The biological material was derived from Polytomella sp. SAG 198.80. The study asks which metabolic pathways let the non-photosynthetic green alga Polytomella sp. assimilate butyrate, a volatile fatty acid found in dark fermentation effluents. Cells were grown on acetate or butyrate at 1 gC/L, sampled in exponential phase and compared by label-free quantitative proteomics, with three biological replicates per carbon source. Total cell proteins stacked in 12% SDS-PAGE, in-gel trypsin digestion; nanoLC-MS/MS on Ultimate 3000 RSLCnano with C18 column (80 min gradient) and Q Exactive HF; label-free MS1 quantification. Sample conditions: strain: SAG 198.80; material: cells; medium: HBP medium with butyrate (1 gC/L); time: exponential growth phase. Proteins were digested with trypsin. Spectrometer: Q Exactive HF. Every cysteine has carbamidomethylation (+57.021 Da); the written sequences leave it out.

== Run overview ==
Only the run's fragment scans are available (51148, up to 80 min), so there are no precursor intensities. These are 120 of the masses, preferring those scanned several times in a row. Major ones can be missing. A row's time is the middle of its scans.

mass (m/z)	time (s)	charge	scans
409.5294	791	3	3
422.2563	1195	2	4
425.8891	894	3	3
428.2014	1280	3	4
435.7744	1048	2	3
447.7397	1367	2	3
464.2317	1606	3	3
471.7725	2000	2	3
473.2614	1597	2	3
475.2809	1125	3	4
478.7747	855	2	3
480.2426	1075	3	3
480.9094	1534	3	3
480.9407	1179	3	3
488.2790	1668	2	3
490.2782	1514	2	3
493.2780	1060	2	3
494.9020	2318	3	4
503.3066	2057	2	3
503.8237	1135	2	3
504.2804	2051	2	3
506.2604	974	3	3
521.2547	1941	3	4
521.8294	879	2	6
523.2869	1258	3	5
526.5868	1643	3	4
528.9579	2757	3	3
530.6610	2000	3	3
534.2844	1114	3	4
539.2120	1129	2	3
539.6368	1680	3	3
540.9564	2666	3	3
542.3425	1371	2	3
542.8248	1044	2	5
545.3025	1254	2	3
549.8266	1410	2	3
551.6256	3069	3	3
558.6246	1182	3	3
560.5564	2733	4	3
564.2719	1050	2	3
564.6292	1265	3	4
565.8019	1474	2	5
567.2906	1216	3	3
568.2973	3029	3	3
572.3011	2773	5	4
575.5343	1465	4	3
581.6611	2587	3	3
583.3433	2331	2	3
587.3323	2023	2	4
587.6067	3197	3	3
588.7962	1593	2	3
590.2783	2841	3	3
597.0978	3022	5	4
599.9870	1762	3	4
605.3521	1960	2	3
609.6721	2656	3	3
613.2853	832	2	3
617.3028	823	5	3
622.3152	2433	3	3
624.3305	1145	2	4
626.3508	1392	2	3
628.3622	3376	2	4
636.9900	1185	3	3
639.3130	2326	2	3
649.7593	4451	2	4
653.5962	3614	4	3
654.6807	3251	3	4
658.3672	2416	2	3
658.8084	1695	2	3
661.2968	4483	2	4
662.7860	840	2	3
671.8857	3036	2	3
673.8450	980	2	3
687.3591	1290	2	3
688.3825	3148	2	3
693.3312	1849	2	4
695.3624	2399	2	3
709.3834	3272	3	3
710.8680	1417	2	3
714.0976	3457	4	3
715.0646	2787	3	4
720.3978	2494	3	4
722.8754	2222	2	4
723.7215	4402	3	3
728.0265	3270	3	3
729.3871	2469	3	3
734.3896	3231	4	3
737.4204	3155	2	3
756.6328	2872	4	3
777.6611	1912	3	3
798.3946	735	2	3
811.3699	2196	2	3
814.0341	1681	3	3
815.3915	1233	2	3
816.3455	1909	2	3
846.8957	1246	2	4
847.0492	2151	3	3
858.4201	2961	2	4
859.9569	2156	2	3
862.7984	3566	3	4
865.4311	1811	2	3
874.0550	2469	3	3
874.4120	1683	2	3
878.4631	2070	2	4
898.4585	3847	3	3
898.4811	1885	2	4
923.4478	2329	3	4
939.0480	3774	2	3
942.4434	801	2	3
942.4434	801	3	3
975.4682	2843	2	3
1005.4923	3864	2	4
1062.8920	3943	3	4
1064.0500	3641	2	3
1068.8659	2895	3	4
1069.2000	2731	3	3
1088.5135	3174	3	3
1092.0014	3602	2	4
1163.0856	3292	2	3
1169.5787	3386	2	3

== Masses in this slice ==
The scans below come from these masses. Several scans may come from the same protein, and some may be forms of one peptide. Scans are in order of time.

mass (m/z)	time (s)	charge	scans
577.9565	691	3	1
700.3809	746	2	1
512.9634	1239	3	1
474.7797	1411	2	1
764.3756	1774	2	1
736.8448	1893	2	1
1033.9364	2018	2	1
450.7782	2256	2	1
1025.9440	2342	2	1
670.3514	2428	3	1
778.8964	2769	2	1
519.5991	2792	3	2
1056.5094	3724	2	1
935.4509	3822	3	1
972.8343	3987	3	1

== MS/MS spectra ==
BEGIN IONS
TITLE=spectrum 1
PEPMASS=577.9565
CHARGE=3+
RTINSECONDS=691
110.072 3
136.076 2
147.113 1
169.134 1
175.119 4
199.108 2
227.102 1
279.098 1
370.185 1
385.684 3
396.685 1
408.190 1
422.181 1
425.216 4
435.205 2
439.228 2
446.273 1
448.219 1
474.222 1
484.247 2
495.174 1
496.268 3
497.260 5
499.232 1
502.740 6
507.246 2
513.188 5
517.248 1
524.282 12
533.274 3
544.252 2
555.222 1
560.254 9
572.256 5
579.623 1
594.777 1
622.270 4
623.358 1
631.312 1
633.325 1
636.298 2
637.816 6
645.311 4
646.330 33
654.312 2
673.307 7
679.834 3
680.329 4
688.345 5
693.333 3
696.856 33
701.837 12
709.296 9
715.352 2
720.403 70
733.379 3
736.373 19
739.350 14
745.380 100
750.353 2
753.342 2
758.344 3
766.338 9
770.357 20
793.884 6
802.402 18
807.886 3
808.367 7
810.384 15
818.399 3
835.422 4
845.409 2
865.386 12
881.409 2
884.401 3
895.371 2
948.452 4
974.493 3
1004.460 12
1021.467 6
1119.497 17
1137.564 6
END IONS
Interpretation: unidentified

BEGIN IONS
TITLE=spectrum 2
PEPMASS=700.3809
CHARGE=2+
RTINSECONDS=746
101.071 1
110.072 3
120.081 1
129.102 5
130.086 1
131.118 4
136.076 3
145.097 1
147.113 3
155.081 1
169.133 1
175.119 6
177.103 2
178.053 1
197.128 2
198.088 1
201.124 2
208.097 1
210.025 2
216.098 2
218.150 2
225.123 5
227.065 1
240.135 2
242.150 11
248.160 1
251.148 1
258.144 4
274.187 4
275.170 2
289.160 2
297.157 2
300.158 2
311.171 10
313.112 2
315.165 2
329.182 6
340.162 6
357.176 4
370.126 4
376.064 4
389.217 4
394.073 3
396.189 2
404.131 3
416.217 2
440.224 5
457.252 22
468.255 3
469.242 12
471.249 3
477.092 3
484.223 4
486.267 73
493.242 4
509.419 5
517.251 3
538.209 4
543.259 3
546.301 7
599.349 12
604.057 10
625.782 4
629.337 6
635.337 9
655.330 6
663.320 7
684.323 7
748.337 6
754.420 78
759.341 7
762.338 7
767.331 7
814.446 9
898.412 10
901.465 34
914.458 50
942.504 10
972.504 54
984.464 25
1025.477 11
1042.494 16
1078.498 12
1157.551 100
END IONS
Interpretation: LQSVASSQLPNQK
Confidence in the match: almost certain, 99%
Interpreted peaks: 101.071 (immonium Q) | 129.102 (y1-H2O) | 130.086 (y1-NH3) | 147.113 (y1) | 225.123 (b2-NH3) | 242.150 (b2) | 258.144 (y2-NH3) | 275.170 (y2) | 297.157 (int QSV-H2O) | 311.171 (b3-H2O) | 315.165 (int QSV) | 329.182 (b3) | 340.162 (int PNQ) | 389.217 (y3) | 468.255 (y4-H2O) | 469.242 (y4-NH3) | 486.267 (y4) | 599.349 (y5) | 635.337 (y12-NH3^2+) | 655.330 (b7-H2O) | 814.446 (y7) | 901.465 (y8) | 972.504 (y9)

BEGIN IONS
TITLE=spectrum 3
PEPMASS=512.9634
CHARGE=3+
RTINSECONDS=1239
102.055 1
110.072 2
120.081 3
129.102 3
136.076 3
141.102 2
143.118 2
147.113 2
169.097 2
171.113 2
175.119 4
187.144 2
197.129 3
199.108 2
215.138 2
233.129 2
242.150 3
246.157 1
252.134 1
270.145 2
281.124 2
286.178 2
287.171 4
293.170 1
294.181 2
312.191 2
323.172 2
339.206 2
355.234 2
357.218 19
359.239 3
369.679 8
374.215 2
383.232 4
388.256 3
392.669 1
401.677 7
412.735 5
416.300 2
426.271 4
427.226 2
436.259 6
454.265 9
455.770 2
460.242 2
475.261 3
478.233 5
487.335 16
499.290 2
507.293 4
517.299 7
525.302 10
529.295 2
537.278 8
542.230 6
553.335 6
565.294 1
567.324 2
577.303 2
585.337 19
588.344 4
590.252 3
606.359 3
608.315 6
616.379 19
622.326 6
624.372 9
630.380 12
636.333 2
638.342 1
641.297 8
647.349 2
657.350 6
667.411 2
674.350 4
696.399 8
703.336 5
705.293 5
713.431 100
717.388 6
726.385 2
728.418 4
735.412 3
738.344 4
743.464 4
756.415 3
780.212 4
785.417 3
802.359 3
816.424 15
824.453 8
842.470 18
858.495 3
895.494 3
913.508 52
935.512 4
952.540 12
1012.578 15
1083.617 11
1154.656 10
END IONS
Interpretation: TIAEGIKAAEVHAVK
Confidence in the match: more likely than not, 75%
Interpreted peaks: 102.055 (immonium E) | 110.072 (immonium H) | 129.102 (y1-H2O) | 147.113 (y1) | 187.144 (a2) | 197.129 (b2-H2O) | 215.138 (b2) | 286.178 (b3) | 357.218 (b7^2+) | 412.735 (y8^2+) | 507.293 (p-NH3^3+) | 553.335 (y5) | 567.324 (b6-H2O) | 696.399 (b7-NH3) | 713.431 (b7) | 735.412 (y7-H2O) | 824.453 (y8) | 952.540 (y9) | 1083.617 (b11)

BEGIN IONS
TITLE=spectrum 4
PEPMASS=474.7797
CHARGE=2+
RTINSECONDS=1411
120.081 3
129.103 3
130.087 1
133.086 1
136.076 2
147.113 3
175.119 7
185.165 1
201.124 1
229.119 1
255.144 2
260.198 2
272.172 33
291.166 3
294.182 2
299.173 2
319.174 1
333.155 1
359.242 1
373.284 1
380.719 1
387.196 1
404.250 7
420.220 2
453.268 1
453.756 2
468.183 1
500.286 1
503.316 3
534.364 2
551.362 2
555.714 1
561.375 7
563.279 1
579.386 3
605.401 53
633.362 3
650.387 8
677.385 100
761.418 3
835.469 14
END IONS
Interpretation: LGQFVLGSK
Confidence in the match: almost certain, 99%
Interpreted peaks: 120.081 (immonium F) | 129.103 (y1-H2O) | 130.087 (y1-NH3) | 147.113 (y1) | 291.166 (y3) | 299.173 (b3) | 380.719 (y7-H2O^2+) | 404.250 (y4) | 503.316 (y5) | 633.362 (y6-NH3) | 650.387 (y6) | 761.418 (y7-NH3) | 835.469 (y8)

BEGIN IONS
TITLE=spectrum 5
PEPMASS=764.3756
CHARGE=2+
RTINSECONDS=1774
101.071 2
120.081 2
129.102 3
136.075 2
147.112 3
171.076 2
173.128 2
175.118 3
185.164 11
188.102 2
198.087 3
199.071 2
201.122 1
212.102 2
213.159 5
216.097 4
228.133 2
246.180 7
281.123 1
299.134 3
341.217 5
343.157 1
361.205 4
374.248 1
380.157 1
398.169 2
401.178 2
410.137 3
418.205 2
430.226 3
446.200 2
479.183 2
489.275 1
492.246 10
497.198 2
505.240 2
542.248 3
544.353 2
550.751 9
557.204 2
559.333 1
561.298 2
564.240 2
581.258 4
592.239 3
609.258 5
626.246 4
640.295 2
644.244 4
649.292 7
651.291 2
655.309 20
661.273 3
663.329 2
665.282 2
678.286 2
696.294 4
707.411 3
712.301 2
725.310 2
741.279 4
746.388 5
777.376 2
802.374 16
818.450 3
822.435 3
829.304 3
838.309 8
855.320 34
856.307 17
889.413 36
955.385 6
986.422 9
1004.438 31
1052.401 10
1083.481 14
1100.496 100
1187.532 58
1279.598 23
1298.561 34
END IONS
Interpretation: LVQSPNSFYMDVK
Confidence in the match: almost certain, 99%
Interpreted peaks: 101.071 (immonium Q) | 120.081 (immonium F) | 129.102 (y1-H2O) | 136.075 (immonium Y) | 147.112 (y1) | 185.164 (a2) | 188.102 (int QS-CO) | 198.087 (int QS-H2O) | 212.102 (int PN) | 213.159 (b2) | 216.097 (int QS) | 228.133 (int VQ) | 246.180 (y2) | 281.123 (int SPN-H2O) | 299.134 (int SPN) | 341.217 (b3) | 361.205 (y3) | 380.157 (int SFY-H2O) | 398.169 (int SFY) | 410.137 (int YMD) | 446.200 (int PNSF) | 492.246 (y4) | 542.248 (y9-NH3^2+) | 550.751 (y9^2+) | 557.204 (int FYMD) | 649.292 (y11-H2O^2+) | 655.309 (y5) | 802.374 (y6) | 889.413 (y7) | 986.422 (y8-NH3) | 1083.481 (y9-NH3) | 1100.496 (y9) | 1187.532 (y10) | 1298.561 (y11-NH3)

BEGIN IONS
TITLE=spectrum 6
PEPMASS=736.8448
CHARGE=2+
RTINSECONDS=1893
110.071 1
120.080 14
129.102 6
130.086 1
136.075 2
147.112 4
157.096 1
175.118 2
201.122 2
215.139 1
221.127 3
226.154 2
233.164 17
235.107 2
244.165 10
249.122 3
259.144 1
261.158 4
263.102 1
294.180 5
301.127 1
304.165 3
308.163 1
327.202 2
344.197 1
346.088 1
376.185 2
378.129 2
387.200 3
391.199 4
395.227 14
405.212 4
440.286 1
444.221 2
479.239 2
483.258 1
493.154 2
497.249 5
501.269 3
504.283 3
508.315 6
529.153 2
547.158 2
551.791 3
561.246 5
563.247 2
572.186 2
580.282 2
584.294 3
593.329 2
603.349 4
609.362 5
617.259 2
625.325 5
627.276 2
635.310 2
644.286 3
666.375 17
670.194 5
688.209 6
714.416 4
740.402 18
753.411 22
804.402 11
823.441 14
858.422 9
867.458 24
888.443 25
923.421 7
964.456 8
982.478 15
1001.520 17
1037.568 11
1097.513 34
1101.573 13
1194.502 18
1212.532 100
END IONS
Interpretation: LFDDDNSGTITFK
Confidence in the match: almost certain, 99%
Interpreted peaks: 120.080 (immonium F) | 129.102 (y1-H2O) | 130.086 (y1-NH3) | 147.112 (y1) | 215.139 (int TI) | 221.127 (int TF-CO) | 233.164 (a2) | 235.107 (int FD-CO) | 249.122 (int TF) | 261.158 (b2) | 263.102 (int FD) | 294.180 (y2) | 346.088 (int DDD) | 376.185 (b3) | 378.129 (int FDD) | 395.227 (y3) | 493.154 (int FDDD) | 508.315 (y4) | 609.362 (y5) | 666.375 (y6) | 753.411 (y7) | 867.458 (y8) | 982.478 (y9) | 1097.513 (y10) | 1212.532 (y11)

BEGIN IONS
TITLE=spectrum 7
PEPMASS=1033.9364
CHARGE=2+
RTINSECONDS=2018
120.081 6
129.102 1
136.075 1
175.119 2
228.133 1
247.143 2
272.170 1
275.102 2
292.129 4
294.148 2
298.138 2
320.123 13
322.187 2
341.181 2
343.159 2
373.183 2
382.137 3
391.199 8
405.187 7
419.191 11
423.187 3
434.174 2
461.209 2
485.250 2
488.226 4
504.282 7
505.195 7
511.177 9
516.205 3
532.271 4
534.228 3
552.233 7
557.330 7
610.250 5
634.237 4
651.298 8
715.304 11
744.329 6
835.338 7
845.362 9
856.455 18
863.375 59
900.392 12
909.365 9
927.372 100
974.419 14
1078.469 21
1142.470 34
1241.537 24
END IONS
Interpretation: N(deam)GFVLNDYSQPDYEEM(ox)K via the M+1 peak
Confidence in the match: more likely than not, 75%
Interpreted peaks: 120.081 (immonium F) | 129.102 (y1-H2O) | 136.075 (immonium Y) | 228.133 (int LN) | 247.143 (int FV) | 292.129 (a3) | 294.148 (y2) | 320.123 (b3) | 343.159 (int LND) | 391.199 (a4) | 405.187 (y3-H2O) | 419.191 (b4) | 423.187 (y3) | 504.282 (a5) | 505.195 (int PDYE) | 532.271 (b5) | 534.228 (y4-H2O) | 552.233 (y4) | 634.237 (int PDYEE) | 651.298 (y5-CH4SO) | 715.304 (y5) | 744.329 (b7-NH3) | 863.375 (y7-CH4SO) | 909.365 (y7-H2O) | 927.372 (y7) | 1078.469 (y9-CH4SO) | 1142.470 (y9)

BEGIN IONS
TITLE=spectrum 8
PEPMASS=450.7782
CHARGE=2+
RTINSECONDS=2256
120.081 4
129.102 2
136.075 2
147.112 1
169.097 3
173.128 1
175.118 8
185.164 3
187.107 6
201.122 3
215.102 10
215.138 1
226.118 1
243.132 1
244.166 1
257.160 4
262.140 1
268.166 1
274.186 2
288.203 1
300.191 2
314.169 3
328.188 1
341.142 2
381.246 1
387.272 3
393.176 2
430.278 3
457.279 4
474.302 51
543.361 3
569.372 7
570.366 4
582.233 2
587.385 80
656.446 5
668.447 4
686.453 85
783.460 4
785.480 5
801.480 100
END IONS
Interpretation: VDVLSLVR
Confidence in the match: almost certain, 99%
Interpreted peaks: 173.128 (int LS-CO) | 175.118 (y1) | 187.107 (a2) | 201.122 (int LS) | 215.102 (b2) | 257.160 (y2-NH3) | 274.186 (y2) | 300.191 (int VLS) | 314.169 (b3) | 387.272 (y3) | 457.279 (y4-NH3) | 474.302 (y4) | 569.372 (y5-H2O) | 587.385 (y5) | 668.447 (y6-H2O) | 686.453 (y6) | 801.480 (y7)

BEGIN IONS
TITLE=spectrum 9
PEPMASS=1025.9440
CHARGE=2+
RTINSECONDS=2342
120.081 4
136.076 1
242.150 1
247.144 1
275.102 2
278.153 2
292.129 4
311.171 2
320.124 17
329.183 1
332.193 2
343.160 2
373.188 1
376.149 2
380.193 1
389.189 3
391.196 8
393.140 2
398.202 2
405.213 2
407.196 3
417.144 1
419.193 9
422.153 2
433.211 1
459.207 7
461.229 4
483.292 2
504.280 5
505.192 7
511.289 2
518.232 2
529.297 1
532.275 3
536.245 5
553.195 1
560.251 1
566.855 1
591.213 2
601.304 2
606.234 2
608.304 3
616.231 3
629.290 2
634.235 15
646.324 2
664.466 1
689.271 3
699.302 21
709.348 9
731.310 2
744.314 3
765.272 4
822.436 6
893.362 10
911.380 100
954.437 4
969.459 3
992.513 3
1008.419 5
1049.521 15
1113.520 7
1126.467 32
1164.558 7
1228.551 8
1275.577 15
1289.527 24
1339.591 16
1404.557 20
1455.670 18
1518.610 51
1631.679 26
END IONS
Interpretation: N(deam)GFVLNDYSQPDYEEMK via the M+1 peak
Confidence in the match: highly likely, 90%
Interpreted peaks: 120.081 (immonium F) | 136.076 (immonium Y) | 247.144 (int FV) | 278.153 (y2) | 292.129 (a3) | 320.124 (b3) | 343.160 (int LND) | 376.149 (int PDY) | 389.189 (y3-H2O) | 391.196 (a4) | 393.140 (int NDY) | 407.196 (y3) | 419.193 (b4) | 422.153 (int YEE) | 504.280 (a5) | 505.192 (int PDYE) | 518.232 (y4-H2O) | 532.275 (b5) | 536.245 (y4) | 553.195 (int YEEM) | 629.290 (b6-NH3) | 634.235 (int PDYEE) | 646.324 (b6) | 699.302 (y5) | 744.314 (b7-NH3) | 765.272 (int PDYEEM) | 893.362 (y7-H2O) | 911.380 (y7) | 1126.467 (y9) | 1289.527 (y10) | 1404.557 (y11) | 1518.610 (y12) | 1631.679 (y13)

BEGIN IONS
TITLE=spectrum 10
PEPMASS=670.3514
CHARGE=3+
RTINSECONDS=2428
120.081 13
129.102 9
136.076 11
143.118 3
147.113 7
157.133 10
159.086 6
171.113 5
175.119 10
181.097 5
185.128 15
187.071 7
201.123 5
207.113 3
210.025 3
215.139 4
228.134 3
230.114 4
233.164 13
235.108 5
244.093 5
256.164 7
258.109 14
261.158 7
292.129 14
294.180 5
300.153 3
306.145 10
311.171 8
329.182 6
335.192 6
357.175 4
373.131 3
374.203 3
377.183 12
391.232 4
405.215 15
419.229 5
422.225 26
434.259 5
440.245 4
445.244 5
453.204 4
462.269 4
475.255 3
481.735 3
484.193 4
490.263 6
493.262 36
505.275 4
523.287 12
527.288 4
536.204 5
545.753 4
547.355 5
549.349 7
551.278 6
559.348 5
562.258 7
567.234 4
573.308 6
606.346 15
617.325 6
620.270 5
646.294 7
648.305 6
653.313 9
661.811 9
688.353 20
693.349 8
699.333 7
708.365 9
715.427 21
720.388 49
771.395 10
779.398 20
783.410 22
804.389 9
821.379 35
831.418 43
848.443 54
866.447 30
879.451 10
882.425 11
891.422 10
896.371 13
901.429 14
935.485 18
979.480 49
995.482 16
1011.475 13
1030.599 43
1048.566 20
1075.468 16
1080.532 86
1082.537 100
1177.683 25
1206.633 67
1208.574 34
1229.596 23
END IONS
Interpretation: IAAYAPTLGATMQNIASSTK
Confidence in the match: almost certain, 99%
Interpreted peaks: 129.102 (y1-H2O) | 136.076 (immonium Y) | 147.113 (y1) | 157.133 (a2) | 185.128 (b2) | 230.114 (int GAT) | 256.164 (b3) | 306.145 (int AAY) | 335.192 (y3) | 377.183 (int AAYA) | 391.232 (a4) | 419.229 (b4) | 422.225 (y4) | 462.269 (a5) | 475.255 (y5-H2O) | 481.735 (y9-NH3^2+) | 490.263 (b5) | 493.262 (y5) | 606.346 (y6) | 720.388 (y7) | 831.418 (y8-NH3) | 848.443 (y8) | 979.480 (y9) | 1080.532 (y10)

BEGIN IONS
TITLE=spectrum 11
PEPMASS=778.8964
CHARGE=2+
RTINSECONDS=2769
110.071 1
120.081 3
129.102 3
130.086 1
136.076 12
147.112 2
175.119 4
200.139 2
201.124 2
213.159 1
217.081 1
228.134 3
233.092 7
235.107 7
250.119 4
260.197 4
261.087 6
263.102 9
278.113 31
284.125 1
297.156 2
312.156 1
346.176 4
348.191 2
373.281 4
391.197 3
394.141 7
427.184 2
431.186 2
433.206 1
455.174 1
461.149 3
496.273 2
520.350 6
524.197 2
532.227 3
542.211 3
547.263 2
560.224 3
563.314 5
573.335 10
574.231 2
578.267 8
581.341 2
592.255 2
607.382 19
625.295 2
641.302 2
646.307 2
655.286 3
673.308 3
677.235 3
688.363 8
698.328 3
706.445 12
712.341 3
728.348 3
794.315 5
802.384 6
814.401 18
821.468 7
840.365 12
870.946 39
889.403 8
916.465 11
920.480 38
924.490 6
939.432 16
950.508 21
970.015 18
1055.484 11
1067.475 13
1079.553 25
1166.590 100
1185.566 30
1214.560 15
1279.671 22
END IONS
Interpretation: YNISEEDVSFLLK
Confidence in the match: almost certain, 99%
Interpreted peaks: 120.081 (immonium F) | 129.102 (y1-H2O) | 130.086 (y1-NH3) | 136.076 (immonium Y) | 147.112 (y1) | 200.139 (int NI-CO) | 201.124 (int IS) | 217.081 (int SE) | 228.134 (int NI) | 235.107 (int SF) | 250.119 (a2) | 260.197 (y2) | 261.087 (b2-NH3) | 278.113 (b2) | 348.191 (int SFL) | 373.281 (y3) | 391.197 (b3) | 461.149 (int SEED) | 520.350 (y4) | 607.382 (y5) | 688.363 (y12-H2O^2+) | 706.445 (y6) | 821.468 (y7) | 950.508 (y8) | 1079.553 (y9) | 1166.590 (y10) | 1279.671 (y11)

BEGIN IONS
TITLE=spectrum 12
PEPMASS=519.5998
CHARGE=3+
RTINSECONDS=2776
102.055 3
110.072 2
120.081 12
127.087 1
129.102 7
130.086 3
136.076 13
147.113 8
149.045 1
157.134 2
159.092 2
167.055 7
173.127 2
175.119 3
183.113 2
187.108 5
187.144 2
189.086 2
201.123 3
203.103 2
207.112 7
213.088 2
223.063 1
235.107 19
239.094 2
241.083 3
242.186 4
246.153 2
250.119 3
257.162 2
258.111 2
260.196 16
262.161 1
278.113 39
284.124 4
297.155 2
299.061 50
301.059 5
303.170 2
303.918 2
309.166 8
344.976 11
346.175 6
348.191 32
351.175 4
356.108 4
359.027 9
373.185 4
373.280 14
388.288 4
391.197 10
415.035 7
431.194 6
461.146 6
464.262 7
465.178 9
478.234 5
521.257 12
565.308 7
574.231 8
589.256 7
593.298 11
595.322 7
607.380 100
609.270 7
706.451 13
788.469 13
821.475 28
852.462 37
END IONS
The same neutral mass as scan 11, in a different charge state and at about the same time. The peaks in common include scan 11's b2, b3, y1, y2, y3, y5, y6 and y7.
Interpretation: YNISEEDVSFLLK
Confidence in the match: almost certain, 99%
Interpreted peaks: 102.055 (immonium E) | 120.081 (immonium F) | 129.102 (y1-H2O) | 130.086 (y1-NH3) | 136.076 (immonium Y) | 147.113 (y1) | 173.127 (int IS-CO) | 183.113 (int IS-H2O) | 187.108 (int VS) | 187.144 (y3^2+) | 201.123 (int IS) | 207.112 (int SF-CO) | 235.107 (int SF) | 242.186 (y2-H2O) | 250.119 (a2) | 260.196 (y2) | 278.113 (b2) | 348.191 (int SFL) | 373.185 (b3-H2O) | 373.280 (y3) | 391.197 (b3) | 478.234 (b4) | 589.256 (b5-H2O) | 607.380 (y5) | 706.451 (y6) | 821.475 (y7)

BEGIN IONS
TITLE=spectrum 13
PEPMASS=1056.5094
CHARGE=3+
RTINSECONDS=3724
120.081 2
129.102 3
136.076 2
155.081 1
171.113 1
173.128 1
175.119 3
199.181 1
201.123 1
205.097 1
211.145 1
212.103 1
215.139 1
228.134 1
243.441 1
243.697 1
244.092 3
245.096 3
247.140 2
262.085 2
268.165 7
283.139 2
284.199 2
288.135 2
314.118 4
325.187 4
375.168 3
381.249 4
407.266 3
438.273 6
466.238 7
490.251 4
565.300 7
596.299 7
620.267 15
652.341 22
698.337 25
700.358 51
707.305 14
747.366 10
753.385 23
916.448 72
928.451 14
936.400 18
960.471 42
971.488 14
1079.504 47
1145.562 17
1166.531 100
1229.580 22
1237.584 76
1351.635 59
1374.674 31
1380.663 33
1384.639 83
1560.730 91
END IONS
Interpretation: ILTPSSASAFVVDPM(ox)SYFASYYTSVYQR via the M+1 peak
Confidence in the match: highly likely, 90%
Interpreted peaks: 120.081 (immonium F) | 136.076 (immonium Y) | 175.119 (y1) | 199.181 (a2) | 215.139 (int LT) | 245.096 (int PM(ox)) | 407.266 (b4-H2O) | 466.238 (y3) | 565.300 (y4) | 652.341 (y5) | 753.385 (y6) | 916.448 (y7) | 1079.504 (y8) | 1166.531 (y9) | 1237.584 (y10) | 1384.639 (y11)

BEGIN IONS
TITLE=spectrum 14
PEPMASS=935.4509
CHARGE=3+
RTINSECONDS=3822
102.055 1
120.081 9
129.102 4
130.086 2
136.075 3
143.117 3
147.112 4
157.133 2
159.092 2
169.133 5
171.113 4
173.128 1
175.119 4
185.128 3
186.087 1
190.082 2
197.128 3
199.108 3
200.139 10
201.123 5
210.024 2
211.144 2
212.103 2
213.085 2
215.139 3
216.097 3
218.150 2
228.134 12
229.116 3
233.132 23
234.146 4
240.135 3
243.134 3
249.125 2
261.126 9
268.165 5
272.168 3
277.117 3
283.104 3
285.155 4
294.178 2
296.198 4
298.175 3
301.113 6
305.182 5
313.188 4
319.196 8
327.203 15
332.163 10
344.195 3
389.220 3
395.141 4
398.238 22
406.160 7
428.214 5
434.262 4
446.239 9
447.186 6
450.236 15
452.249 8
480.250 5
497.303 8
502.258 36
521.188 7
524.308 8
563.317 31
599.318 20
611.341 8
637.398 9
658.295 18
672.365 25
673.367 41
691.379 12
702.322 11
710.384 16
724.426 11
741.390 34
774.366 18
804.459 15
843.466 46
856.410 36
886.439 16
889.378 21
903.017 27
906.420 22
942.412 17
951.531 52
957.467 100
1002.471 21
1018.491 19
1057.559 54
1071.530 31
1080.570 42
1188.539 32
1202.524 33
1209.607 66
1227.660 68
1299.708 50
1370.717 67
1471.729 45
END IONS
Interpretation: M(ox)IADIDKDGSGTIDFEEFLQLMTAK
Confidence in the match: almost certain, 99%
Interpreted peaks: 102.055 (immonium E) | 120.081 (immonium F) | 129.102 (y1-H2O) | 130.086 (y1-NH3) | 147.112 (y1) | 197.128 (b2-CH4SO) | 200.139 (y2-H2O) | 201.123 (y2-NH3) | 218.150 (y2) | 233.132 (a2) | 261.126 (b2) | 268.165 (b3-CH4SO) | 319.196 (y3) | 332.163 (b3) | 389.220 (int FLQ) | 406.160 (int FEE) | 447.186 (b4) | 450.236 (y4) | 521.188 (int DFEE) | 563.317 (y5) | 673.367 (y6-H2O) | 691.379 (y6) | 804.459 (y7) | 886.439 (y24^3+) | 951.531 (y8) | 1080.570 (y9) | 1202.524 (b12-H2O) | 1209.607 (y10)

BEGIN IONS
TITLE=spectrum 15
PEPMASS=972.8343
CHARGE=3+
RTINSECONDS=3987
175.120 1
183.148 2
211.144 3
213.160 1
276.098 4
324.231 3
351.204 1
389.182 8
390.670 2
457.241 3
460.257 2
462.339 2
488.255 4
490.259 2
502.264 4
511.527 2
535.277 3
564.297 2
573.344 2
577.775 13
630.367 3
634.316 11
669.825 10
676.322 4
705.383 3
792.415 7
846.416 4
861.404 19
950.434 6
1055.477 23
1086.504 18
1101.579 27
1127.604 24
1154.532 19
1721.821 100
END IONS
Interpretation: GW(diox)LVLLPILSAPFVYEHCIADDVTR
Confidence in the match: about even, 40%
Interpreted peaks: 175.120 (y1) | 183.148 (int LP-CO) | 211.144 (int LP) | 213.160 (int LV) | 276.098 (b2) | 324.231 (int LLP) | 389.182 (b3) | 460.257 (a4) | 488.255 (b4) | 490.259 (y4) | 676.322 (y6) | 861.404 (y14^2+) | 1086.504 (y9) | 1721.821 (y14)

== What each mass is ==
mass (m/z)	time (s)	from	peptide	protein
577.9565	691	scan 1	not assigned	-
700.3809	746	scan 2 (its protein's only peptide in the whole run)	LQSVASSQLPNQK	Uncharacterized protein (A0A7S0V4P4) (rests on one peptide)
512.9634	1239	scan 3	TIAEGIKAAEVHAVK (uncertain)	-
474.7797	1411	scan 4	LGQFVLGSK	Uncharacterized protein (A0A7S0UXZ8)
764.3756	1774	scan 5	LVQSPNSFYMDVK	40S ribosomal protein S27 (A0A7S0V6I5)
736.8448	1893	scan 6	LFDDDNSGTITFK	Caltractin (A0A6U0TH50)
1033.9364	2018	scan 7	N(deam)GFVLNDYSQPDYEEM(ox)K via the M+1 peak (uncertain)	Uncharacterized protein (A0A7S0YPK2), if the peptide is right
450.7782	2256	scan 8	VDVLSLVR	Uncharacterized protein (A0A7S0UXZ8)
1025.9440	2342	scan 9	N(deam)GFVLNDYSQPDYEEMK via the M+1 peak	Uncharacterized protein (A0A7S0YPK2)
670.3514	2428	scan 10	IAAYAPTLGATMQNIASSTK	Uncharacterized protein (A0A7S0UXZ8)
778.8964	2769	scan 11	YNISEEDVSFLLK	Uncharacterized protein (A0A7S0USD0)
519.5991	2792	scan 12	YNISEEDVSFLLK	Uncharacterized protein (A0A7S0USD0)
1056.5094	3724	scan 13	ILTPSSASAFVVDPM(ox)SYFASYYTSVYQR via the M+1 peak	Uncharacterized protein (A0A7S0UXZ8)
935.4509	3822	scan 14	M(ox)IADIDKDGSGTIDFEEFLQLMTAK	Caltractin (A0A6U0TH50)
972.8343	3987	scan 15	GW(diox)LVLLPILSAPFVYEHCIADDVTR (only a guess)	Uncharacterized protein (A0A7S0YPK2), if the peptide is right

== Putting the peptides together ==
- Scans 4, 8, 10 and 13: 4 peptides of Uncharacterized protein (PPAR00522_LOCUS11476, A0A7S0UXZ8, Polytomella parva). These scans cover residues 367-395, 411-418 and 505-532 of its 835 residues.
- Scans 6 and 14: 2 peptides of Caltractin (PPAR00522_LOCUS1276, A0A6U0TH50, Polytomella parva). These scans cover residues 69-93 and 109-121 of its 169 residues.